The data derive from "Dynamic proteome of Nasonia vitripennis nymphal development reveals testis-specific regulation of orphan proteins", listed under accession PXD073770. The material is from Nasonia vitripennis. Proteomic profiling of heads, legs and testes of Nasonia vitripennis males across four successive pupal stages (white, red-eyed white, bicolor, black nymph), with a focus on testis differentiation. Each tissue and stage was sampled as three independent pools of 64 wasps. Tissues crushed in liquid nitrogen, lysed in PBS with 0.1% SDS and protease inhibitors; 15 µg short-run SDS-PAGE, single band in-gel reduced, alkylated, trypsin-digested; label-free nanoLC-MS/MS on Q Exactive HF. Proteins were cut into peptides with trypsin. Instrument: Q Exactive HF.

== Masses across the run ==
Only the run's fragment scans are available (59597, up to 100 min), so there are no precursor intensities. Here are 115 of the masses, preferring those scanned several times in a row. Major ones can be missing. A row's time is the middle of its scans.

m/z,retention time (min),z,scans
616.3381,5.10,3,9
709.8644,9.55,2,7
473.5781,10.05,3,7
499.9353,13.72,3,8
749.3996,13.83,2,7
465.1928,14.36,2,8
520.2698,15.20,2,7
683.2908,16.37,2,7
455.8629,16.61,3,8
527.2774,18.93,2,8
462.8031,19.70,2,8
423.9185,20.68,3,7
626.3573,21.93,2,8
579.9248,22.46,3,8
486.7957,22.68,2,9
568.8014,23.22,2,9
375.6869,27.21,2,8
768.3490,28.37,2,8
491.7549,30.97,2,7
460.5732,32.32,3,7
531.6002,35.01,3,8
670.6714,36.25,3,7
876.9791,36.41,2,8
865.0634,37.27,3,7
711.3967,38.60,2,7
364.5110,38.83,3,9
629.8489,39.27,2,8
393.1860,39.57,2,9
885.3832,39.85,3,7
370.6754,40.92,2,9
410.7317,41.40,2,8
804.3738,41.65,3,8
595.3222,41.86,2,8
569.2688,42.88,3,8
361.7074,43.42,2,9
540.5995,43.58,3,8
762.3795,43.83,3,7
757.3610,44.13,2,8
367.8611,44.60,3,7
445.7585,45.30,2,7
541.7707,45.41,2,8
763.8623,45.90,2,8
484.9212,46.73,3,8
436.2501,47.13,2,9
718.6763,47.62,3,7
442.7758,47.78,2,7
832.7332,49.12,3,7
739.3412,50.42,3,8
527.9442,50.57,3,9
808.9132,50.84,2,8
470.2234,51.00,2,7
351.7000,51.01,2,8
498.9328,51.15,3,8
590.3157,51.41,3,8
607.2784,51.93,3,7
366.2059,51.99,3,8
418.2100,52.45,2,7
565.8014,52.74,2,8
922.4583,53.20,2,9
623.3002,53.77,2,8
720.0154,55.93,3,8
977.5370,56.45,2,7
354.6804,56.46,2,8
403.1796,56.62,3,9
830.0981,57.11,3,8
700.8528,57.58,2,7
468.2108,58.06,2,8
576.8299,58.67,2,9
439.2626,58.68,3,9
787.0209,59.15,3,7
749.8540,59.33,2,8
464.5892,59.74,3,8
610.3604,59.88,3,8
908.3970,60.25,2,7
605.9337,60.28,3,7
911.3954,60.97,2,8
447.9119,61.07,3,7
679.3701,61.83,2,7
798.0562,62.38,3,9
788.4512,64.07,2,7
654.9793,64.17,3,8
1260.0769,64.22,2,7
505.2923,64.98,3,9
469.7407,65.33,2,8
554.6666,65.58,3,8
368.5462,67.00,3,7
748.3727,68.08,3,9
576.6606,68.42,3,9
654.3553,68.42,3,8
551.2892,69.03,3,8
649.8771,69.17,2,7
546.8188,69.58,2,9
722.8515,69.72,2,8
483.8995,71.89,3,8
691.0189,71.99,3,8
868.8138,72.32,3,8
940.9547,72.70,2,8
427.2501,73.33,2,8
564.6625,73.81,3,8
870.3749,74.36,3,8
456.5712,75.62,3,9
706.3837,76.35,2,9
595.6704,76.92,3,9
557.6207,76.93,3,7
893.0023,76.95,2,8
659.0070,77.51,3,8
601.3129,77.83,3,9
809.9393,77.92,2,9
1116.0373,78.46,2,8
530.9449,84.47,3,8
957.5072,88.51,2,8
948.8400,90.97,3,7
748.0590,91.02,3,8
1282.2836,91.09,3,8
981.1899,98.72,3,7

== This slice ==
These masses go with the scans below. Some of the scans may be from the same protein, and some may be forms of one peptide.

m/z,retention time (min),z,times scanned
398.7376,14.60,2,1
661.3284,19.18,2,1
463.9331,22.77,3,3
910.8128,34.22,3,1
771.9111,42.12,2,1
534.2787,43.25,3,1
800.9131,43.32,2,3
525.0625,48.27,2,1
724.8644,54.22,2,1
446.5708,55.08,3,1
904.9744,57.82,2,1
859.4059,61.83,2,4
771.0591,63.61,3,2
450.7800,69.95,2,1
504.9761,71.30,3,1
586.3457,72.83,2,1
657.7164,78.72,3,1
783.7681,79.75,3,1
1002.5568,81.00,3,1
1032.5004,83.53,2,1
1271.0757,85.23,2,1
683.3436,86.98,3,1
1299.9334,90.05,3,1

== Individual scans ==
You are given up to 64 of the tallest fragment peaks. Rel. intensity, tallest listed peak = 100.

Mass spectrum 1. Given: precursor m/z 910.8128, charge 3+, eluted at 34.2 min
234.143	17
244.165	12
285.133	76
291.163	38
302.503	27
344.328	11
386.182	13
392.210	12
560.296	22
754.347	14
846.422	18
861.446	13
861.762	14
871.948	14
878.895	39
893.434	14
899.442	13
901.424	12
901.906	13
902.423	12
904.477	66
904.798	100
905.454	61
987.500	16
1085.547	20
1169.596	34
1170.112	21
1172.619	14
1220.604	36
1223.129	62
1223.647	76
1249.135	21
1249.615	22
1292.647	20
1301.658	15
Plausible peptides: unidentified

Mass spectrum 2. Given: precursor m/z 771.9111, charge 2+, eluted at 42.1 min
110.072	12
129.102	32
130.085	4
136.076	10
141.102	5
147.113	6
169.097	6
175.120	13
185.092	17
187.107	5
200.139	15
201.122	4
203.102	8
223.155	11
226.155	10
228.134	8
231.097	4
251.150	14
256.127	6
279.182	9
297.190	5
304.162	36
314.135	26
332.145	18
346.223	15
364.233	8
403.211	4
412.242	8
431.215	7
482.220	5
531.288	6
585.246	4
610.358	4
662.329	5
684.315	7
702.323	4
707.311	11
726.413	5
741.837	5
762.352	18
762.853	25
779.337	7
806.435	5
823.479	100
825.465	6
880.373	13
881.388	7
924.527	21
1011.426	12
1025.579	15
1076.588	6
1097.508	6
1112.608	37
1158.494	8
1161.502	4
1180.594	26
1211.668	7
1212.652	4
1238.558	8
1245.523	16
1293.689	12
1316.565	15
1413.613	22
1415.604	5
Plausible peptides:
- TTEVSTTPPVNGIAR (99%)
Source protein: PDZ domain-containing protein (A0A7M7IQK8)
Interpreted peaks:
110.072	12	?
129.102	32	?
130.085	4	?
136.076	10	?
141.102	5	?
147.113	6	?
169.097	6	?
175.120	13	y1
185.092	17	b2-H2O
187.107	5	?
200.139	15	?
201.122	4	?
203.102	8	b2
223.155	11	?
226.155	10	?
228.134	8	?
231.097	4	?
251.150	14	?
256.127	6	?
279.182	9	?
297.190	5	?
304.162	36	?
314.135	26	b3-H2O
332.145	18	b3
346.223	15	?
364.233	8	?
403.211	4	?
412.242	8	y8++
431.215	7	b4
482.220	5	?
531.288	6	?
585.246	4	?
610.358	4	?
662.329	5	?
684.315	7	?
702.323	4	b7-H2O
707.311	11	?
726.413	5	y7
741.837	5	?
762.352	18	?
762.853	25	?
779.337	7	?
806.435	5	?
823.479	100	y8
825.465	6	?
880.373	13	?
881.388	7	?
924.527	21	y9
1011.426	12	?
1025.579	15	y10
1076.588	6	?
1097.508	6	?
1112.608	37	y11
1158.494	8	?
1161.502	4	?
1180.594	26	?
1211.668	7	y12
1212.652	4	?
1238.558	8	?
1245.523	16	?
1293.689	12	?
1316.565	15	?
1413.613	22	?
1415.604	5	?
Likely also present: KPASFMTSIC[Carbamidomethyl]DER/2 at m/z 771.36, with 226.155 (b2), 297.190 (b3), 304.162 (y2), 662.329 (b6), 779.337 (y6), 1011.426 (y8), 1158.494 (y9), 1238.558 (b11), 1245.523 (y10), 1316.565 (y11), 1413.613 (y12)

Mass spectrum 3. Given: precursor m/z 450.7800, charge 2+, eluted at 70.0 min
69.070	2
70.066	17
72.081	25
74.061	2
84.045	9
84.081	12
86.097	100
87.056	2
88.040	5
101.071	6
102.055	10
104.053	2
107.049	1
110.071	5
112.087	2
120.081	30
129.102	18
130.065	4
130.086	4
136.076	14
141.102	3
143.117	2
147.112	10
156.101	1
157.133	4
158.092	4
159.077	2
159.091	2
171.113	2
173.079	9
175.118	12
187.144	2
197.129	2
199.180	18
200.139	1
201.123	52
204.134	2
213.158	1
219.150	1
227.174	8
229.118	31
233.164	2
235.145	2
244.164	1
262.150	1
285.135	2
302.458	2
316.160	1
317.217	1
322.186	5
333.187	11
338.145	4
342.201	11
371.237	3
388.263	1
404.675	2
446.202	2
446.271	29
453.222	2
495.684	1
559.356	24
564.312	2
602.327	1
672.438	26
Plausible peptides:
- DILLLASR (99%)
Source protein: Tetratricopeptide repeat protein 37 (A0A7M6UF77)
Interpreted peaks:
69.070	2	?
70.066	17	?
72.081	25	?
74.061	2	?
84.045	9	?
84.081	12	?
86.097	100	L/I immonium
87.056	2	?
88.040	5	a1
101.071	6	?
102.055	10	?
104.053	2	?
107.049	1	?
110.071	5	?
112.087	2	R-NH3 immonium
120.081	30	?
129.102	18	?
130.065	4	?
130.086	4	?
136.076	14	?
141.102	3	?
143.117	2	?
147.112	10	?
156.101	1	?
157.133	4	?
158.092	4	y1-NH3
159.077	2	internal-AS
159.091	2	?
171.113	2	?
173.079	9	?
175.118	12	y1
187.144	2	?
197.129	2	?
199.180	18	internal-IL-CO
200.139	1	?
201.123	52	a2
204.134	2	?
213.158	1	?
219.150	1	?
227.174	8	internal-IL
229.118	31	b2
233.164	2	?
235.145	2	?
244.164	1	?
262.150	1	y2
285.135	2	?
302.458	2	?
316.160	1	y3-NH3
317.217	1	?
322.186	5	?
333.187	11	y3
338.145	4	?
342.201	11	b3
371.237	3	?
388.263	1	?
404.675	2	?
446.202	2	?
446.271	29	y4
453.222	2	?
495.684	1	?
559.356	24	y5
564.312	2	?
602.327	1	?
672.438	26	y6

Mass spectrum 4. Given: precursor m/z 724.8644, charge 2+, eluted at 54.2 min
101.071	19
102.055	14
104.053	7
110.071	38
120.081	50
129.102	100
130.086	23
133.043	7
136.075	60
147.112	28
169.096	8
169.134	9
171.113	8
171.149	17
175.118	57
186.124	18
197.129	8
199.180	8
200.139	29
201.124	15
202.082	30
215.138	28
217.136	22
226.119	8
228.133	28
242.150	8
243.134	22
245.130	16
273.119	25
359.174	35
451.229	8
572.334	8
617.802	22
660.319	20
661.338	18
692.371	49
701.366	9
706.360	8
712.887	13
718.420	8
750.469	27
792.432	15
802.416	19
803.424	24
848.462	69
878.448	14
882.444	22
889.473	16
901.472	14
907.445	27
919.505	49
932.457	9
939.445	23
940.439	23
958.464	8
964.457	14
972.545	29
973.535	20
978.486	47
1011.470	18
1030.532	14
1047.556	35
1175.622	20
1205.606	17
Plausible peptides:
- NSAQQAGVGAIFER as its M+1 isotope (85%)
Source protein: Nuclear receptor subfamily 2 group B member 4 (100118473, A0A7M7LJN2)
Interpreted peaks:
101.071	19	Q immonium
102.055	14	E immonium
104.053	7	?
110.071	38	?
120.081	50	F immonium
129.102	100	?
130.086	23	?
133.043	7	?
136.075	60	?
147.112	28	?
169.096	8	?
169.134	9	?
171.113	8	?
171.149	17	?
175.118	57	y1
186.124	18	?
197.129	8	?
199.180	8	?
200.139	29	?
201.124	15	?
202.082	30	b2
215.138	28	?
217.136	22	?
226.119	8	?
228.133	28	internal-AGV
242.150	8	internal-GAI
243.134	22	?
245.130	16	?
273.119	25	b3
359.174	35	?
451.229	8	y3
572.334	8	?
617.802	22	?
660.319	20	?
661.338	18	?
692.371	49	y6
701.366	9	?
706.360	8	?
712.887	13	?
718.420	8	?
750.469	27	?
792.432	15	?
802.416	19	?
803.424	24	?
848.462	69	y8
878.448	14	?
882.444	22	?
889.473	16	?
901.472	14	?
907.445	27	?
919.505	49	y9
932.457	9	?
939.445	23	?
940.439	23	?
958.464	8	?
964.457	14	?
972.545	29	?
973.535	20	?
978.486	47	?
1011.470	18	?
1030.532	14	y10-NH3
1047.556	35	y10
1175.622	20	y11
1205.606	17	?

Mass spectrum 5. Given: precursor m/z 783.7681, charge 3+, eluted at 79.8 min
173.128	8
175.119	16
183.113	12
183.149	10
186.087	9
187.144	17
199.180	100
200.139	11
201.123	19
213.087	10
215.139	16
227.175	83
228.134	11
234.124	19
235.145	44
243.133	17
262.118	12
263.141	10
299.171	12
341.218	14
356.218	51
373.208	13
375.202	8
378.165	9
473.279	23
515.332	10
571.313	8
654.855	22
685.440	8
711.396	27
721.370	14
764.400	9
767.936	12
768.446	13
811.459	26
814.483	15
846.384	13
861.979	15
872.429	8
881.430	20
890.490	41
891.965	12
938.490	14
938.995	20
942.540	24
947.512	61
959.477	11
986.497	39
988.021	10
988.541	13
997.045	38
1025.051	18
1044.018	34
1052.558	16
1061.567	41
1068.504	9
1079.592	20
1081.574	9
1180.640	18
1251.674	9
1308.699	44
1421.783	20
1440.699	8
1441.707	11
Plausible peptides:
- LLEVNGTSILGATHQEAVNILR as its M+1 isotope (99%)
Source protein: PDZ domain-containing protein (A0A7M7IQK8)
Interpreted peaks:
173.128	8	internal-SI-CO
175.119	16	y1
183.113	12	internal-SI-H2O
183.149	10	?
186.087	9	?
187.144	17	?
199.180	100	a2
200.139	11	internal-NI-CO
201.123	19	internal-SI
213.087	10	?
215.139	16	internal-LE-CO
227.175	83	b2
228.134	11	internal-NI
234.124	19	?
235.145	44	?
243.133	17	internal-LE
262.118	12	?
263.141	10	?
299.171	12	?
341.218	14	internal-NIL
356.218	51	b3
373.208	13	?
375.202	8	?
378.165	9	?
473.279	23	?
515.332	10	y4
571.313	8	?
654.855	22	y12++
685.440	8	y6
711.396	27	y13++
721.370	14	?
764.400	9	?
767.936	12	y14++
768.446	13	?
811.459	26	y15++
814.483	15	y7
846.384	13	?
861.979	15	y16++
872.429	8	?
881.430	20	?
890.490	41	y17++
891.965	12	?
938.490	14	?
938.995	20	y18-NH3++
942.540	24	y8
947.512	61	y18++
959.477	11	?
986.497	39	?
988.021	10	?
988.541	13	y19-NH3++
997.045	38	y19++
1025.051	18	?
1044.018	34	?
1052.558	16	y20-H2O++
1061.567	41	y20++
1068.504	9	?
1079.592	20	y9
1081.574	9	?
1180.640	18	y10
1251.674	9	y11
1308.699	44	y12
1421.783	20	y13
1440.699	8	?
1441.707	11	?

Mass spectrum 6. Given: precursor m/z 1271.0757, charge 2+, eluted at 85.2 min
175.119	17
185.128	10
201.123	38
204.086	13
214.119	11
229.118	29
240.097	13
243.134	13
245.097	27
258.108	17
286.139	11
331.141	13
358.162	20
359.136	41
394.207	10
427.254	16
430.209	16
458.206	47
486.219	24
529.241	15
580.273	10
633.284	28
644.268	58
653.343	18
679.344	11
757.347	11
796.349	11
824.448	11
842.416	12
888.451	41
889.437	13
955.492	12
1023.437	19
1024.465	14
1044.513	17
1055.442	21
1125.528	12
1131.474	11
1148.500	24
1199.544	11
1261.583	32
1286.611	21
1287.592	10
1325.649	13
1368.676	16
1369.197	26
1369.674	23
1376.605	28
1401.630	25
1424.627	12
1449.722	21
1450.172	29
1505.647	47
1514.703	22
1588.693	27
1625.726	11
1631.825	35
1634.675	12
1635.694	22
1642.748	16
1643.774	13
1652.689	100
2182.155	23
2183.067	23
Plausible peptides: not identified

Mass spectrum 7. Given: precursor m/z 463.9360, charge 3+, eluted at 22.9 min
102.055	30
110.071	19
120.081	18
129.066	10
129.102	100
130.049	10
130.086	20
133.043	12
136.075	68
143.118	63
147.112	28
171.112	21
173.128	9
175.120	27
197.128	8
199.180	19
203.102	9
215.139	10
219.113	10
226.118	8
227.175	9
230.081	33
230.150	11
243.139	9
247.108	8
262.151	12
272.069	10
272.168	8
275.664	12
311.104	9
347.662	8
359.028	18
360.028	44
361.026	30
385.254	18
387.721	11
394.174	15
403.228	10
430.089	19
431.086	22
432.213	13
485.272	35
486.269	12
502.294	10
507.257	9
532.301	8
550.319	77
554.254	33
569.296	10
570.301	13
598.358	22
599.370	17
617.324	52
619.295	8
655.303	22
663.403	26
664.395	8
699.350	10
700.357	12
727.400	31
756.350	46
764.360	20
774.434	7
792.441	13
Plausible peptides:
- NKELLEISSTKK (90%)
Source protein: HMG box domain-containing protein (100114857, A0A7M7G3S8)
Interpreted peaks:
102.055	30	E immonium
110.071	19	?
120.081	18	?
129.066	10	?
129.102	100	y1-H2O
130.049	10	?
130.086	20	y1-NH3
133.043	12	?
136.075	68	?
143.118	63	?
147.112	28	y1
171.112	21	?
173.128	9	?
175.120	27	?
197.128	8	?
199.180	19	?
203.102	9	?
215.139	10	?
219.113	10	?
226.118	8	b2-NH3
227.175	9	?
230.081	33	?
230.150	11	?
243.139	9	b4++
247.108	8	?
262.151	12	?
272.069	10	?
272.168	8	?
275.664	12	y5++
311.104	9	?
347.662	8	?
359.028	18	?
360.028	44	?
361.026	30	?
385.254	18	?
387.721	11	y7-H2O++
394.174	15	?
403.228	10	?
430.089	19	?
431.086	22	?
432.213	13	?
485.272	35	b4
486.269	12	?
502.294	10	?
507.257	9	?
532.301	8	y5-H2O
550.319	77	y5
554.254	33	?
569.296	10	?
570.301	13	?
598.358	22	b5
599.370	17	?
617.324	52	?
619.295	8	?
655.303	22	?
663.403	26	y6
664.395	8	?
699.350	10	?
700.357	12	?
727.400	31	b6
756.350	46	?
764.360	20	?
774.434	7	y7-H2O
792.441	13	y7

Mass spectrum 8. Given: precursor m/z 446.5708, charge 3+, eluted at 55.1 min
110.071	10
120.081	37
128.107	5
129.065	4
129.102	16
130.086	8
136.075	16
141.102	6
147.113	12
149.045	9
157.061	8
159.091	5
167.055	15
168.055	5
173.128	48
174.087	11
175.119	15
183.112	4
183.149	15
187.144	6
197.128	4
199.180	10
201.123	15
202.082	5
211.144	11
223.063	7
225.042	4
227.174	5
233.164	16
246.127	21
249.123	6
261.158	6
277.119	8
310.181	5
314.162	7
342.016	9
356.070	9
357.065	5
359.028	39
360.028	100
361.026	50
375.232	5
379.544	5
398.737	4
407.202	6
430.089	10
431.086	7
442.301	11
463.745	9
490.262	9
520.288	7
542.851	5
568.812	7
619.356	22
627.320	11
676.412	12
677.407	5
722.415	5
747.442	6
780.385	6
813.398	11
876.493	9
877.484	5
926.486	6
Plausible peptides:
- NSPLLWHDLSR (99%)
Source protein: Tetratricopeptide repeat protein 37 (A0A7M6UF77)
Interpreted peaks:
110.071	10	H immonium
120.081	37	?
128.107	5	?
129.065	4	?
129.102	16	?
130.086	8	?
136.075	16	?
141.102	6	?
147.113	12	?
149.045	9	?
157.061	8	?
159.091	5	W immonium
167.055	15	?
168.055	5	?
173.128	48	?
174.087	11	a2
175.119	15	y1
183.112	4	?
183.149	15	?
187.144	6	?
197.128	4	?
199.180	10	?
201.123	15	?
202.082	5	b2
211.144	11	?
223.063	7	?
225.042	4	?
227.174	5	?
233.164	16	?
246.127	21	?
249.123	6	?
261.158	6	?
277.119	8	?
310.181	5	?
314.162	7	y5++
342.016	9	?
356.070	9	?
357.065	5	?
359.028	39	?
360.028	100	?
361.026	50	?
375.232	5	y3
379.544	5	y9+++
398.737	4	?
407.202	6	y6++
430.089	10	?
431.086	7	?
442.301	11	?
463.745	9	y7++
490.262	9	y4
520.288	7	y8++
542.851	5	?
568.812	7	y9++
619.356	22	?
627.320	11	y5
676.412	12	?
677.407	5	?
722.415	5	?
747.442	6	?
780.385	6	?
813.398	11	y6
876.493	9	?
877.484	5	?
926.486	6	y7

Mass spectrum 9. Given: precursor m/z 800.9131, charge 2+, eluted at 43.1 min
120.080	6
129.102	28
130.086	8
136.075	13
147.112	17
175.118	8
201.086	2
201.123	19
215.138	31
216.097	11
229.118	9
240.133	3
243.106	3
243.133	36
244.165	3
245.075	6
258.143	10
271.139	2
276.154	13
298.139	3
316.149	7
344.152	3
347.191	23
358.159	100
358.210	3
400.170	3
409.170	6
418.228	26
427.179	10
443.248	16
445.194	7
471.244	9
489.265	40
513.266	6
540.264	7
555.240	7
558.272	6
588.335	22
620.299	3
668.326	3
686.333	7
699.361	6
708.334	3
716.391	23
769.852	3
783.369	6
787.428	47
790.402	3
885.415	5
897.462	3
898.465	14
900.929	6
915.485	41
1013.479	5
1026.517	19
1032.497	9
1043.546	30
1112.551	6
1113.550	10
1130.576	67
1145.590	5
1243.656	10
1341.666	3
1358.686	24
Plausible peptides:
- IEDLSQQAQVAAAEK (99%)
Source protein: NAC-A/B domain-containing protein (100114855, A0A7M7G9L8)
Interpreted peaks:
120.080	6	?
129.102	28	y1-H2O
130.086	8	y1-NH3
136.075	13	?
147.112	17	y1
175.118	8	?
201.086	2	internal-AE
201.123	19	internal-LS
215.138	31	a2
216.097	11	internal-SQ
229.118	9	internal-DL
240.133	3	?
243.106	3	?
243.133	36	b2
244.165	3	?
245.075	6	internal-ED
258.143	10	y2-H2O
271.139	2	?
276.154	13	y2
298.139	3	internal-DLS-H2O
316.149	7	internal-DLS
344.152	3	internal-SQQ
347.191	23	y3
358.159	100	b3
358.210	3	?
400.170	3	?
409.170	6	?
418.228	26	y4
427.179	10	?
443.248	16	a4
445.194	7	internal-EDLS
471.244	9	b4
489.265	40	y5
513.266	6	y10-H2O++
540.264	7	b5-H2O
555.240	7	?
558.272	6	b5
588.335	22	y6
620.299	3	?
668.326	3	b6-H2O
686.333	7	b6
699.361	6	y7-NH3
708.334	3	?
716.391	23	y7
769.852	3	?
783.369	6	?
787.428	47	y8
790.402	3	?
885.415	5	?
897.462	3	?
898.465	14	y9-NH3
900.929	6	?
915.485	41	y9
1013.479	5	b9
1026.517	19	y10-NH3
1032.497	9	?
1043.546	30	y10
1112.551	6	b10
1113.550	10	y11-NH3
1130.576	67	y11
1145.590	5	?
1243.656	10	y12
1341.666	3	y13-NH3
1358.686	24	y13

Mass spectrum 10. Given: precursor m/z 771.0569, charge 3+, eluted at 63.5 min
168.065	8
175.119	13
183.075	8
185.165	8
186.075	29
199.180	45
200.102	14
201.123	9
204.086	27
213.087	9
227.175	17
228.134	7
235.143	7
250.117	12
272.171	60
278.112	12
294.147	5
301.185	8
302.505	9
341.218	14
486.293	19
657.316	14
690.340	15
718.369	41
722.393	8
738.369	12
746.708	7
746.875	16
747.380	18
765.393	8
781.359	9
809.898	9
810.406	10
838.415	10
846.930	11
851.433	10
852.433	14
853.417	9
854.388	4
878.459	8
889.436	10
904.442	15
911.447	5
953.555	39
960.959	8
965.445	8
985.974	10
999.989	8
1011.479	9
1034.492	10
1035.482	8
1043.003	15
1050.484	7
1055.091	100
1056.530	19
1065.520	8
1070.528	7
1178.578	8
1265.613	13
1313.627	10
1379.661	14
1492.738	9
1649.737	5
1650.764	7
Plausible peptides:
- LINYDSILNSNNVEHNVAGPK (90%)
Source protein: Protein lin-10 (A0A7M7PXZ7)
Interpreted peaks:
168.065	8	?
175.119	13	?
183.075	8	?
185.165	8	?
186.075	29	?
199.180	45	a2
200.102	14	?
201.123	9	?
204.086	27	?
213.087	9	?
227.175	17	b2
228.134	7	internal-VAG
235.143	7	?
250.117	12	?
272.171	60	?
278.112	12	?
294.147	5	?
301.185	8	y3
302.505	9	?
341.218	14	b3
486.293	19	?
657.316	14	?
690.340	15	y13++
718.369	41	?
722.393	8	y7
738.369	12	y14-NH3++
746.708	7	?
746.875	16	y14++
747.380	18	y14++ 13C
765.393	8	parent-NH3+++
781.359	9	?
809.898	9	?
810.406	10	?
838.415	10	y16-NH3++
846.930	11	y16++
851.433	10	y8
852.433	14	?
853.417	9	?
854.388	4	?
878.459	8	?
889.436	10	?
904.442	15	y17++
911.447	5	?
953.555	39	?
960.959	8	?
965.445	8	?
985.974	10	y18++
999.989	8	?
1011.479	9	?
1034.492	10	b19++
1035.482	8	?
1043.003	15	y19++
1050.484	7	?
1055.091	100	?
1056.530	19	?
1065.520	8	?
1070.528	7	?
1178.578	8	y11
1265.613	13	y12
1313.627	10	?
1379.661	14	y13
1492.738	9	y14
1649.737	5	?
1650.764	7	?

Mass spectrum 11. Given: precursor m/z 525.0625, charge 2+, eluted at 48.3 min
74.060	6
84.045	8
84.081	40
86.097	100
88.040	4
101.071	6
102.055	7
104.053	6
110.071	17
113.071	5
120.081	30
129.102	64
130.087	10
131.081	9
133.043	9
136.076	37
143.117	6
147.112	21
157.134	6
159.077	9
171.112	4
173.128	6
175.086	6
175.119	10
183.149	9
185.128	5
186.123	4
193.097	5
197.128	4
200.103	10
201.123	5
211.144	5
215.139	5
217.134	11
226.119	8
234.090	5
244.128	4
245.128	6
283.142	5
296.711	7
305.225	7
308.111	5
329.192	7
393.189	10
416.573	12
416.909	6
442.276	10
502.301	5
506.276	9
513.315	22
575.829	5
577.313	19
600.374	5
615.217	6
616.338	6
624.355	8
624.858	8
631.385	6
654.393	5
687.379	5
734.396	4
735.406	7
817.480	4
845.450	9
Plausible peptides: no peptide assigned

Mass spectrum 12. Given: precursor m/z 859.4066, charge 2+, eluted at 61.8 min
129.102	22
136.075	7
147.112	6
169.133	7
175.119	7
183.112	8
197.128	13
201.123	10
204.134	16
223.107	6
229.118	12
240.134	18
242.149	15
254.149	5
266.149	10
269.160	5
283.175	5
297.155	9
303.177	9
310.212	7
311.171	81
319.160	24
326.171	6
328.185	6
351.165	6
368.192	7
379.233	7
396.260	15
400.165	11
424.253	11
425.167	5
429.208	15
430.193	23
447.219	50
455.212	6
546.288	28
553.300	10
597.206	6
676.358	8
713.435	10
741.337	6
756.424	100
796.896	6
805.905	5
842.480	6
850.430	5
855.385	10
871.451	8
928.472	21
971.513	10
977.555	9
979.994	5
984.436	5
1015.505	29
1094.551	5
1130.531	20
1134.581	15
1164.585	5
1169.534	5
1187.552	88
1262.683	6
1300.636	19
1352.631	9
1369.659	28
Plausible peptides: no reliable match

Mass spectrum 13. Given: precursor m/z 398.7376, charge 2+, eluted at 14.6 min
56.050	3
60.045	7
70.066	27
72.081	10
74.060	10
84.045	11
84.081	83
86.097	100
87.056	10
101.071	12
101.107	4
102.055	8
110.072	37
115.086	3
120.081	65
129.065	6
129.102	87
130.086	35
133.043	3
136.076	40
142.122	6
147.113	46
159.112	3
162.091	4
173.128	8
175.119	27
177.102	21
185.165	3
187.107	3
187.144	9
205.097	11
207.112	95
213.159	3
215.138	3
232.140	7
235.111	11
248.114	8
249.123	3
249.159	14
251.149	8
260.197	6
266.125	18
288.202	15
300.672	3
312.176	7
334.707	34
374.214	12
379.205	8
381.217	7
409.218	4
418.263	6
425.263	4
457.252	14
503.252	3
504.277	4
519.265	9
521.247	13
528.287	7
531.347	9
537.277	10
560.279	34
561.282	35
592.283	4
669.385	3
Plausible peptides:
- GAHLSAIK (99%)
Source protein: Tetratricopeptide repeat protein 37 (A0A7M6UF77)
Interpreted peaks:
56.050	3	?
60.045	7	S immonium
70.066	27	?
72.081	10	?
74.060	10	?
84.045	11	?
84.081	83	K-NH3 immonium
86.097	100	L/I immonium
87.056	10	?
101.071	12	a2
101.107	4	K immonium
102.055	8	?
110.072	37	H immonium
115.086	3	?
120.081	65	?
129.065	6	b2
129.102	87	y1-H2O
130.086	35	y1-NH3
133.043	3	?
136.076	40	?
142.122	6	?
147.113	46	y1
159.112	3	?
162.091	4	?
173.128	8	?
175.119	27	?
177.102	21	?
185.165	3	?
187.107	3	?
187.144	9	?
205.097	11	?
207.112	95	?
213.159	3	?
215.138	3	?
232.140	7	?
235.111	11	?
248.114	8	b3-H2O
249.123	3	?
249.159	14	?
251.149	8	?
260.197	6	y2
266.125	18	b3
288.202	15	?
300.672	3	?
312.176	7	?
334.707	34	y6++
374.214	12	?
379.205	8	b4
381.217	7	?
409.218	4	internal-AHLS
418.263	6	y4
425.263	4	?
457.252	14	?
503.252	3	?
504.277	4	?
519.265	9	b6-H2O
521.247	13	?
528.287	7	?
531.347	9	y5
537.277	10	b6
560.279	34	?
561.282	35	?
592.283	4	?
669.385	3	?

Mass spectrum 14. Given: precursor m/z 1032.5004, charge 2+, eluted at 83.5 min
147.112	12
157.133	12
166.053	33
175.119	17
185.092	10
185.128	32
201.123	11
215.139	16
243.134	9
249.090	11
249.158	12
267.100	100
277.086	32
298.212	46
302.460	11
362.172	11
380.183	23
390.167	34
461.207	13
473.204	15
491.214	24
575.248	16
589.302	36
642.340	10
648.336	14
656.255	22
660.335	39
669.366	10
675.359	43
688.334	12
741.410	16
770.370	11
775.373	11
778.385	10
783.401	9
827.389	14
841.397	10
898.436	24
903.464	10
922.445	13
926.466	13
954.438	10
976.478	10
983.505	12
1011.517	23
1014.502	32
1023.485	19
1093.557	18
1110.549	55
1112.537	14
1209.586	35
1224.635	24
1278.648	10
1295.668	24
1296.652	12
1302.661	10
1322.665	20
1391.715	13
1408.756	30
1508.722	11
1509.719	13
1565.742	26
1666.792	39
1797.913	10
Plausible peptides:
- ALKNNQNDIVNAIM[Oxidation]ELTM[Oxidation] (90%)
Source protein: NAC-A/B domain-containing protein (100114855, A0A7M7G9L8)
Interpreted peaks:
147.112	12	?
157.133	12	a2
166.053	33	y1
175.119	17	?
185.092	10	?
185.128	32	b2
201.123	11	?
215.139	16	internal-LT
243.134	9	internal-EL
249.090	11	y2-H2O
249.158	12	?
267.100	100	y2
277.086	32	internal-M[Oxidation]E
298.212	46	?
302.460	11	?
362.172	11	y3-H2O
380.183	23	y3
390.167	34	internal-IM[Oxidation]E
461.207	13	internal-AIM[Oxidation]E
473.204	15	?
491.214	24	y4-H2O
575.248	16	?
589.302	36	?
642.340	10	?
648.336	14	b12++
656.255	22	y5
660.335	39	?
669.366	10	b6
675.359	43	?
688.334	12	?
741.410	16	?
770.370	11	?
775.373	11	?
778.385	10	?
783.401	9	b7
827.389	14	?
841.397	10	?
898.436	24	b8
903.464	10	?
922.445	13	?
926.466	13	?
954.438	10	?
976.478	10	?
983.505	12	?
1011.517	23	b9
1014.502	32	?
1023.485	19	?
1093.557	18	b10-NH3
1110.549	55	?
1112.537	14	?
1209.586	35	?
1224.635	24	b11
1278.648	10	b12-NH3
1295.668	24	b12
1296.652	12	?
1302.661	10	?
1322.665	20	?
1391.715	13	b13-NH3
1408.756	30	b13
1508.722	11	?
1509.719	13	?
1565.742	26	?
1666.792	39	?
1797.913	10	b16

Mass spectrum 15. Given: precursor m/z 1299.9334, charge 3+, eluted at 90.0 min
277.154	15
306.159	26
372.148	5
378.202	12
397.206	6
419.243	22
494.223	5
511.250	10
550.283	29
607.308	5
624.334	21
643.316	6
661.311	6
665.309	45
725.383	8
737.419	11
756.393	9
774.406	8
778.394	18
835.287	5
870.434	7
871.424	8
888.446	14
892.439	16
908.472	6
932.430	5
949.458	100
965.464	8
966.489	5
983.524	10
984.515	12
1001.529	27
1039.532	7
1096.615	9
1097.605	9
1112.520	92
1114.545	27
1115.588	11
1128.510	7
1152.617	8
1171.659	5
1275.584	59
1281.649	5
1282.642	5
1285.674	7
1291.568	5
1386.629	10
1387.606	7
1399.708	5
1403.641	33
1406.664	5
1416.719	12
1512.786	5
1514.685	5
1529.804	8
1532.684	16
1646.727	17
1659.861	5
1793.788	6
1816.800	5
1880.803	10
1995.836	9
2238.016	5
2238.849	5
Plausible peptides: not identified
Some peaks fit a peptide that may have been co-isolated: IYTPEGLNILGNMIEGNADSMNEQYYGNIDM[Oxidation]LMR/3 at m/z 1299.26, with 277.154 (b2), 306.159 (y2), 378.202 (b3), 419.243 (y3), 774.406 (b7), 888.446 (b8), 1001.529 (b9), 1285.674 (b12), 1416.719 (b13), 1529.804 (b14), 1880.803 (y15), 1995.836 (y16)

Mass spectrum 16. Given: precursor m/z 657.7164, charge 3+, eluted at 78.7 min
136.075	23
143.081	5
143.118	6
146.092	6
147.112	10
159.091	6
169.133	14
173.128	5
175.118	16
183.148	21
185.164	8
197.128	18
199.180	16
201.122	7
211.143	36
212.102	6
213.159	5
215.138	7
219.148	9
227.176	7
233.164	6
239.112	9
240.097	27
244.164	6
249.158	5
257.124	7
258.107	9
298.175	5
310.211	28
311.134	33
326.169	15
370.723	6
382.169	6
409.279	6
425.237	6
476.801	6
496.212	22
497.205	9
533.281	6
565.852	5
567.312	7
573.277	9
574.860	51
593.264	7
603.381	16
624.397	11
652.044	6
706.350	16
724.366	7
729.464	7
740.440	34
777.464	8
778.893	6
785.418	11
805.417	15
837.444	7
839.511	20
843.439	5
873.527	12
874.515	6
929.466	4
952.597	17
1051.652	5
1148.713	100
Plausible peptides:
- QQAADPLVPVLVHTTLIR (99%)
Source protein: PDZ domain-containing protein (A0A7M7IQK8)
Interpreted peaks:
136.075	23	?
143.081	5	internal-AA
143.118	6	?
146.092	6	?
147.112	10	?
159.091	6	?
169.133	14	internal-VP-CO
173.128	5	?
175.118	16	y1
183.148	21	internal-PL-CO
185.164	8	internal-LV-CO
197.128	18	internal-VP
199.180	16	internal-LI-CO
201.122	7	?
211.143	36	internal-PL
212.102	6	?
213.159	5	internal-LV
215.138	7	internal-TL
219.148	9	?
227.176	7	internal-LI
233.164	6	?
239.112	9	b2-H2O
240.097	27	b2-NH3
244.164	6	?
249.158	5	?
257.124	7	b2
258.107	9	internal-AAD
298.175	5	?
310.211	28	internal-PLV
311.134	33	b3-NH3
326.169	15	internal-DPL
370.723	6	y6++
382.169	6	b4-NH3
409.279	6	internal-LVPV
425.237	6	internal-DPLV
476.801	6	y8++
496.212	22	b5-H2O
497.205	9	b5-NH3
533.281	6	?
565.852	5	y10-H2O++
567.312	7	?
573.277	9	?
574.860	51	y10++
593.264	7	b6-H2O
603.381	16	y5
624.397	11	y11++
652.044	6	parent-NH3+++
706.350	16	b7-H2O
724.366	7	b7
729.464	7	y13++
740.440	34	y6
777.464	8	?
778.893	6	?
785.418	11	?
805.417	15	b8-H2O
837.444	7	?
839.511	20	y7
843.439	5	?
873.527	12	?
874.515	6	?
929.466	4	?
952.597	17	y8
1051.652	5	y9
1148.713	100	y10

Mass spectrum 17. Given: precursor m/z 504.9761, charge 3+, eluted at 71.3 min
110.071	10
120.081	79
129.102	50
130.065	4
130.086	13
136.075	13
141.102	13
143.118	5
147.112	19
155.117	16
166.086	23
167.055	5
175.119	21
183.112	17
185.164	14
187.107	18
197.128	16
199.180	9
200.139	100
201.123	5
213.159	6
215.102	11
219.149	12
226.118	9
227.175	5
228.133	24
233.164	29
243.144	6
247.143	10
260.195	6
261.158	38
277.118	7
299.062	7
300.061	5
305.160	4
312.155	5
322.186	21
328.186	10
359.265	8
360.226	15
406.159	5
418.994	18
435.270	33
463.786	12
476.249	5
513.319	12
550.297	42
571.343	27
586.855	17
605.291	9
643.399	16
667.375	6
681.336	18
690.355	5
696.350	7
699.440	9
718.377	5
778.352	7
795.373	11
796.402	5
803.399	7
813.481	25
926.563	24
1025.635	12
Plausible peptides:
- NILFVINKPDVLK (99%)
Source protein: NAC-A/B domain-containing protein (100114855, A0A7M7G9L8)
Interpreted peaks:
110.071	10	?
120.081	79	F immonium
129.102	50	y1-H2O
130.065	4	?
130.086	13	y1-NH3
136.075	13	?
141.102	13	?
143.118	5	?
147.112	19	y1
155.117	16	?
166.086	23	?
167.055	5	?
175.119	21	?
183.112	17	?
185.164	14	?
187.107	18	?
197.128	16	?
199.180	9	?
200.139	100	a2
201.123	5	?
213.159	6	?
215.102	11	?
219.149	12	?
226.118	9	?
227.175	5	?
228.133	24	b2
233.164	29	?
243.144	6	?
247.143	10	?
260.195	6	y2
261.158	38	?
277.118	7	?
299.062	7	?
300.061	5	?
305.160	4	?
312.155	5	internal-PDV
322.186	21	?
328.186	10	internal-DVL
359.265	8	y3
360.226	15	internal-LFV
406.159	5	?
418.994	18	?
435.270	33	?
463.786	12	y8++
476.249	5	?
513.319	12	y9++
550.297	42	?
571.343	27	y5
586.855	17	y10++
605.291	9	?
643.399	16	y11++
667.375	6	?
681.336	18	?
690.355	5	?
696.350	7	?
699.440	9	y6
718.377	5	?
778.352	7	?
795.373	11	?
796.402	5	?
803.399	7	?
813.481	25	y7
926.563	24	y8
1025.635	12	y9
Likely also present: AKFEELNMDLFR/3 at m/z 504.92, with 175.119 (y1), 322.186 (y2), 435.270 (y3), 476.249 (b4), 550.297 (y4), 605.291 (b5), 681.336 (y5), 718.377 (b6)

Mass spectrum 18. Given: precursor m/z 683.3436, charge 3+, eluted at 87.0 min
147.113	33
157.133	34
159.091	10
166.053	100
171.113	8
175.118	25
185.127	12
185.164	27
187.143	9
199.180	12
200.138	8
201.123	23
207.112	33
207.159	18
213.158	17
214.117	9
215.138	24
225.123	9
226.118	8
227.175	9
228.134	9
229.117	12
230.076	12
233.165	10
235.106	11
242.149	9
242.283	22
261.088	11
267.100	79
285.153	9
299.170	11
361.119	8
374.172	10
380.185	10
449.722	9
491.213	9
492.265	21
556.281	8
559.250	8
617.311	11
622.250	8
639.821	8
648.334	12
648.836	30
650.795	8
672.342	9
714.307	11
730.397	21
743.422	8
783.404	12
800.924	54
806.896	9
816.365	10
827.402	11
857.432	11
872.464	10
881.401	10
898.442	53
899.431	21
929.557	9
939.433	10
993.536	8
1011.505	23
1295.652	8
Compared with scan 14, this peptide measures about 15.98 Da lighter. The peaks in common include that scan's b7, b8, b9, b12, b12++, y1, y2 and y3.
Plausible peptides:
- ALKNNQNDIVNAIMELTM[Oxidation] (90%)
Source protein: NAC-A/B domain-containing protein (100114855, A0A7M7G9L8)
Interpreted peaks:
147.113	33	?
157.133	34	a2
159.091	10	?
166.053	100	y1
171.113	8	?
175.118	25	?
185.127	12	b2
185.164	27	?
187.143	9	?
199.180	12	?
200.138	8	?
201.123	23	?
207.112	33	?
207.159	18	?
213.158	17	?
214.117	9	?
215.138	24	?
225.123	9	?
226.118	8	?
227.175	9	?
228.134	9	?
229.117	12	?
230.076	12	?
233.165	10	?
235.106	11	?
242.149	9	?
242.283	22	?
261.088	11	?
267.100	79	y2
285.153	9	internal-VNA
299.170	11	internal-NAI
361.119	8	?
374.172	10	internal-IME
380.185	10	y3
449.722	9	b8++
491.213	9	y4-H2O
492.265	21	?
556.281	8	?
559.250	8	?
617.311	11	?
622.250	8	y5-H2O
639.821	8	b12-NH3++
648.334	12	b12++
648.836	30	?
650.795	8	?
672.342	9	?
714.307	11	?
730.397	21	?
743.422	8	?
783.404	12	b7
800.924	54	?
806.896	9	?
816.365	10	?
827.402	11	?
857.432	11	?
872.464	10	?
881.401	10	b8-NH3
898.442	53	b8
899.431	21	?
929.557	9	?
939.433	10	?
993.536	8	?
1011.505	23	b9
1295.652	8	b12

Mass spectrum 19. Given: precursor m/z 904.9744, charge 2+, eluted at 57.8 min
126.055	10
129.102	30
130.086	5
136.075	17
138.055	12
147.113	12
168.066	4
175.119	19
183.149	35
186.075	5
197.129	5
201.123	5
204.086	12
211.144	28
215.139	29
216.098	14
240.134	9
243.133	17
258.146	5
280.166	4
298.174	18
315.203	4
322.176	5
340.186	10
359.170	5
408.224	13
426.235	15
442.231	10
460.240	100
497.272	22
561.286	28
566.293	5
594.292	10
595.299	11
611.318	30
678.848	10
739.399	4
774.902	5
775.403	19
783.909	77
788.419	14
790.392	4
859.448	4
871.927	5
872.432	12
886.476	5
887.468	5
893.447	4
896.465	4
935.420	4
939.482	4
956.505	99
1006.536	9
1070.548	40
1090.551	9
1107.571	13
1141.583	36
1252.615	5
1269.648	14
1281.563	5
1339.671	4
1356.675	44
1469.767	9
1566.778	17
Plausible peptides:
- EIPLSQANPANLTPSEK (99%)
Source protein: PDZ domain-containing protein (A0A7M7IQK8)
Interpreted peaks:
126.055	10	?
129.102	30	y1-H2O
130.086	5	y1-NH3
136.075	17	?
138.055	12	?
147.113	12	y1
168.066	4	?
175.119	19	?
183.149	35	internal-IP-CO
186.075	5	?
197.129	5	?
201.123	5	internal-LS
204.086	12	?
211.144	28	internal-IP
215.139	29	a2
216.098	14	internal-SQ
240.134	9	?
243.133	17	b2
258.146	5	y2-H2O
280.166	4	internal-PLS-H2O
298.174	18	internal-PLS
315.203	4	?
322.176	5	b3-H2O
340.186	10	b3
359.170	5	?
408.224	13	?
426.235	15	internal-PLSQ
442.231	10	y4-H2O
460.240	100	y4
497.272	22	internal-PLSQA
561.286	28	y5
566.293	5	?
594.292	10	?
595.299	11	?
611.318	30	internal-PLSQAN
678.848	10	y13++
739.399	4	b7
774.902	5	y15-H2O++
775.403	19	y15-NH3++
783.909	77	y15++
788.419	14	y7
790.392	4	?
859.448	4	y8
871.927	5	?
872.432	12	?
886.476	5	?
887.468	5	?
893.447	4	?
896.465	4	parent-NH3++
935.420	4	?
939.482	4	y9-NH3
956.505	99	y9
1006.536	9	?
1070.548	40	y10
1090.551	9	?
1107.571	13	?
1141.583	36	y11
1252.615	5	y12-NH3
1269.648	14	y12
1281.563	5	?
1339.671	4	?
1356.675	44	y13
1469.767	9	y14
1566.778	17	?

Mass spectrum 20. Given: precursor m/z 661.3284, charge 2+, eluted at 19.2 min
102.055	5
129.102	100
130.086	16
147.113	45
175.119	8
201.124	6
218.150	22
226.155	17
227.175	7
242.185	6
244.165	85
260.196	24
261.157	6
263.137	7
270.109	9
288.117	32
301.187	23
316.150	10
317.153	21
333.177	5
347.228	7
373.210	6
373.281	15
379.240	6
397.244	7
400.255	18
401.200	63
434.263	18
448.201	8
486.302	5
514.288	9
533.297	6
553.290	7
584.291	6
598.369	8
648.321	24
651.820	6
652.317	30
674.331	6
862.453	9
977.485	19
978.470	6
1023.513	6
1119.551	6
Plausible peptides:
- ESKDTITVDDAK (99%)
Source protein: PDZ domain-containing protein (A0A7M7IQK8)
Interpreted peaks:
102.055	5	a1
129.102	100	y1-H2O
130.086	16	y1-NH3
147.113	45	y1
175.119	8	?
201.124	6	y2-NH3
218.150	22	y2
226.155	17	?
227.175	7	?
242.185	6	?
244.165	85	?
260.196	24	?
261.157	6	?
263.137	7	?
270.109	9	?
288.117	32	?
301.187	23	?
316.150	10	y3-NH3
317.153	21	?
333.177	5	y3
347.228	7	?
373.210	6	?
373.281	15	?
379.240	6	?
397.244	7	?
400.255	18	?
401.200	63	?
434.263	18	?
448.201	8	y4
486.302	5	?
514.288	9	?
533.297	6	?
553.290	7	y10++
584.291	6	?
598.369	8	?
648.321	24	y6
651.820	6	?
652.317	30	parent-H2O++
674.331	6	b6
862.453	9	y8
977.485	19	y9
978.470	6	?
1023.513	6	?
1119.551	6	?

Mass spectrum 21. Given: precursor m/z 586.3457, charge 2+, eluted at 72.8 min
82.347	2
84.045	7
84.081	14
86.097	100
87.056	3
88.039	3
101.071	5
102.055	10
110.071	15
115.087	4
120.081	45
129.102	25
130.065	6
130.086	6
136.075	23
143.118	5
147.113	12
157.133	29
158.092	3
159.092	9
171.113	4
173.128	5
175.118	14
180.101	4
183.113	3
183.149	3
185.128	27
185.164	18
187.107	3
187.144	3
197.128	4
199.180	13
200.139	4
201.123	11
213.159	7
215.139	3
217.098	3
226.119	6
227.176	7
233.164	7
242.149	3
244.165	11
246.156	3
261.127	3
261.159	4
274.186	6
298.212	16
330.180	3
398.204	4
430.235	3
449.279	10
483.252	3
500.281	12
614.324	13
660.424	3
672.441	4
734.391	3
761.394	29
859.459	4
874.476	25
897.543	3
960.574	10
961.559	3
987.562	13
Plausible peptides:
- AIILFNPEVR (99%)
Source protein: Nuclear receptor subfamily 2 group B member 4 (100118473, A0A7M7LJN2)
Interpreted peaks:
82.347	2	?
84.045	7	E-H2O immonium
84.081	14	?
86.097	100	L/I immonium
87.056	3	N immonium
88.039	3	?
101.071	5	?
102.055	10	E immonium
110.071	15	?
115.087	4	?
120.081	45	F immonium
129.102	25	?
130.065	6	?
130.086	6	?
136.075	23	?
143.118	5	?
147.113	12	?
157.133	29	a2
158.092	3	y1-NH3
159.092	9	?
171.113	4	?
173.128	5	?
175.118	14	y1
180.101	4	?
183.113	3	?
183.149	3	?
185.128	27	b2
185.164	18	?
187.107	3	?
187.144	3	?
197.128	4	?
199.180	13	internal-II-CO
200.139	4	?
201.123	11	?
213.159	7	?
215.139	3	?
217.098	3	?
226.119	6	?
227.176	7	internal-II
233.164	7	internal-LF-CO
242.149	3	?
244.165	11	?
246.156	3	?
261.127	3	?
261.159	4	internal-LF
274.186	6	y2
298.212	16	b3
330.180	3	?
398.204	4	?
430.235	3	?
449.279	10	?
483.252	3	y4-NH3
500.281	12	y4
614.324	13	y5
660.424	3	?
672.441	4	?
734.391	3	?
761.394	29	y6
859.459	4	?
874.476	25	y7
897.543	3	?
960.574	10	?
961.559	3	?
987.562	13	y8

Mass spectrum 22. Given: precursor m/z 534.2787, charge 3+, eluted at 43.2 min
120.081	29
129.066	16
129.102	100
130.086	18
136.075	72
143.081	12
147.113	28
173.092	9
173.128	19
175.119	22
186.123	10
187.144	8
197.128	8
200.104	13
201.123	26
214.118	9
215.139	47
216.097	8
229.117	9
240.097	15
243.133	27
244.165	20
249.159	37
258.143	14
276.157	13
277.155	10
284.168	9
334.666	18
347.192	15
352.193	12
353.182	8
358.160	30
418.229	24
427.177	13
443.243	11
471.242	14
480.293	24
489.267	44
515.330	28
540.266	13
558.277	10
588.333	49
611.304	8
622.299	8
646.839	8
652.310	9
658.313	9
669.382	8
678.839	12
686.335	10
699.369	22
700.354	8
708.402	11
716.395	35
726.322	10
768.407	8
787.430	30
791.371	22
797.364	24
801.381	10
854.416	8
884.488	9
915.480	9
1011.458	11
The same neutral mass as scan 9, at another charge and at about the same time. Shared peaks include scan 9's y2, y3, y4, y5, y6, y7, y8 and y9.
Plausible peptides:
- IEDLSQQAQVAAAEK (99%)
Source protein: NAC-A/B domain-containing protein (100114855, A0A7M7G9L8)
Interpreted peaks:
120.081	29	?
129.066	16	?
129.102	100	y1-H2O
130.086	18	y1-NH3
136.075	72	?
143.081	12	?
147.113	28	y1
173.092	9	?
173.128	19	?
175.119	22	?
186.123	10	?
187.144	8	?
197.128	8	?
200.104	13	?
201.123	26	?
214.118	9	internal-AAA
215.139	47	a2
216.097	8	?
229.117	9	?
240.097	15	?
243.133	27	b2
244.165	20	?
249.159	37	?
258.143	14	y2-H2O
276.157	13	y2
277.155	10	?
284.168	9	?
334.666	18	?
347.192	15	y3
352.193	12	?
353.182	8	?
358.160	30	b3
418.229	24	y4
427.177	13	?
443.243	11	?
471.242	14	b4
480.293	24	?
489.267	44	y5
515.330	28	?
540.266	13	b5-H2O
558.277	10	b5
588.333	49	y6
611.304	8	?
622.299	8	?
646.839	8	?
652.310	9	?
658.313	9	?
669.382	8	?
678.839	12	?
686.335	10	b6
699.369	22	y7-NH3
700.354	8	?
708.402	11	?
716.395	35	y7
726.322	10	?
768.407	8	?
787.430	30	y8
791.371	22	?
797.364	24	b7-NH3
801.381	10	?
854.416	8	?
884.488	9	?
915.480	9	y9
1011.458	11	?

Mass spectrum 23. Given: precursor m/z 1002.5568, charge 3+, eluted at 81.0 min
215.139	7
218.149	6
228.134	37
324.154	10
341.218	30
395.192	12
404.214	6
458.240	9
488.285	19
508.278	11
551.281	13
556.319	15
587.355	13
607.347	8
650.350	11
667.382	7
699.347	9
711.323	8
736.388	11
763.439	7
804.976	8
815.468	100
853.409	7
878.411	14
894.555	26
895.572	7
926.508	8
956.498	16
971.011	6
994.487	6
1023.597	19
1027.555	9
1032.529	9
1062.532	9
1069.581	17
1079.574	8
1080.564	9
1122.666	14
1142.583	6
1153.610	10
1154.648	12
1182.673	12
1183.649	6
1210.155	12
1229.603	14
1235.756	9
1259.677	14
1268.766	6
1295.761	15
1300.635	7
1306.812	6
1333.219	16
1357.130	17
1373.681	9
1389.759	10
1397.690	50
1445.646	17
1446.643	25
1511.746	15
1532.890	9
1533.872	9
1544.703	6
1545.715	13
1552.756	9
Relative to scan 17, this peptide measures about 1492.74 Da heavier. Shared peaks include scan 17's b2. Shifted by that mass, divided by the ion's charge: that scan's y8++ to 1210.155 (y22++ here), y9++ to 1259.677 (y23++ here), y10++ to 1333.219 (y24++ here), y11++ to 1389.759 (y25++ here).
Plausible peptides:
- NILFVINKPDVLKNPASDTYIVFGEAK (90%)
Source protein: NAC-A/B domain-containing protein (100114855, A0A7M7G9L8)
Interpreted peaks:
215.139	7	?
218.149	6	y2
228.134	37	b2
324.154	10	?
341.218	30	b3
395.192	12	?
404.214	6	y4
458.240	9	?
488.285	19	b4
508.278	11	?
551.281	13	y5
556.319	15	?
587.355	13	b5
607.347	8	?
650.350	11	y6
667.382	7	?
699.347	9	y13++
711.323	8	?
736.388	11	?
763.439	7	y7
804.976	8	b14++
815.468	100	?
853.409	7	?
878.411	14	?
894.555	26	?
895.572	7	?
926.508	8	y8
956.498	16	?
971.011	6	?
994.487	6	?
1023.597	19	?
1027.555	9	y9
1032.529	9	y19++
1062.532	9	?
1069.581	17	?
1079.574	8	?
1080.564	9	?
1122.666	14	?
1142.583	6	y10
1153.610	10	y21++
1154.648	12	b10
1182.673	12	?
1183.649	6	?
1210.155	12	y22++
1229.603	14	y11
1235.756	9	?
1259.677	14	y23++
1268.766	6	?
1295.761	15	?
1300.635	7	y12
1306.812	6	?
1333.219	16	y24++
1357.130	17	?
1373.681	9	?
1389.759	10	y25++
1397.690	50	y13
1445.646	17	?
1446.643	25	?
1511.746	15	y14
1532.890	9	?
1533.872	9	?
1544.703	6	?
1545.715	13	?
1552.756	9	?

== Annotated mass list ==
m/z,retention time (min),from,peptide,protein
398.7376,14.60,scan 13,GAHLSAIK,Tetratricopeptide repeat protein 37 (A0A7M6UF77)
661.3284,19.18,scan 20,ESKDTITVDDAK,PDZ domain-containing protein (A0A7M7IQK8)
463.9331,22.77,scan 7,NKELLEISSTKK,HMG box domain-containing protein (A0A7M7G3S8)
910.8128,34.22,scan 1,unknown,-
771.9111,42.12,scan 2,TTEVSTTPPVNGIAR,PDZ domain-containing protein (A0A7M7IQK8)
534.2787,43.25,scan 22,IEDLSQQAQVAAAEK,NAC-A/B domain-containing protein (A0A7M7G9L8)
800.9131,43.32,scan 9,IEDLSQQAQVAAAEK,NAC-A/B domain-containing protein (A0A7M7G9L8)
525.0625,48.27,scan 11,unknown,-
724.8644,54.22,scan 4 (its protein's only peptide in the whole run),NSAQQAGVGAIFER as its M+1 isotope,Nuclear receptor subfamily 2 group B member 4 (A0A7M7LJN2) (rests on one peptide)
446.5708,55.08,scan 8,NSPLLWHDLSR,Tetratricopeptide repeat protein 37 (A0A7M6UF77)
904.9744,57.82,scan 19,EIPLSQANPANLTPSEK,PDZ domain-containing protein (A0A7M7IQK8)
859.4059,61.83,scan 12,unknown,-
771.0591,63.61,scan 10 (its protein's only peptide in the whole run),LINYDSILNSNNVEHNVAGPK,Protein lin-10 (A0A7M7PXZ7) (rests on one peptide)
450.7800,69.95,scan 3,DILLLASR,Tetratricopeptide repeat protein 37 (A0A7M6UF77)
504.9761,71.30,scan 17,NILFVINKPDVLK,NAC-A/B domain-containing protein (A0A7M7G9L8)
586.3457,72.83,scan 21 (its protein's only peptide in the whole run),AIILFNPEVR,Nuclear receptor subfamily 2 group B member 4 (A0A7M7LJN2) (rests on one peptide)
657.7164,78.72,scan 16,QQAADPLVPVLVHTTLIR,PDZ domain-containing protein (A0A7M7IQK8)
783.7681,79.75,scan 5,LLEVNGTSILGATHQEAVNILR as its M+1 isotope,PDZ domain-containing protein (A0A7M7IQK8)
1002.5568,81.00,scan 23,NILFVINKPDVLKNPASDTYIVFGEAK,NAC-A/B domain-containing protein (A0A7M7G9L8)
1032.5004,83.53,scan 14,ALKNNQNDIVNAIM[Oxidation]ELTM[Oxidation],NAC-A/B domain-containing protein (A0A7M7G9L8)
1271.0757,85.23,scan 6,unknown,-
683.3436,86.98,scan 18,ALKNNQNDIVNAIMELTM[Oxidation],NAC-A/B domain-containing protein (A0A7M7G9L8)
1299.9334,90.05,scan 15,unknown,-

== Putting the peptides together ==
- Scans 2, 5, 16, 19 and 20: 5 peptides of PDZ domain-containing protein (A0A7M7IQK8). These scans cover residues 902-919, 1001-1017, 1071-1085, 1419-1440 and 1479-1490 of its 2182 residues.
- Scans 3, 8 and 13: 3 peptides of Tetratricopeptide repeat protein 37 (A0A7M6UF77). These scans cover residues 594-601, 741-748 and 759-769 of its 1302 residues.
- Scans 4 and 21: 2 peptides of Nuclear receptor subfamily 2 group B member 4 (100118473, A0A7M7LJN2). These scans cover residues 288-301 and 325-334 of its 414 residues.
- Scans 9, 14, 17, 18, 22 and 23: 4 peptides of NAC-A/B domain-containing protein (100114855, A0A7M7G9L8). These scans cover residues 96-137 and 194-211 of its 211 residues.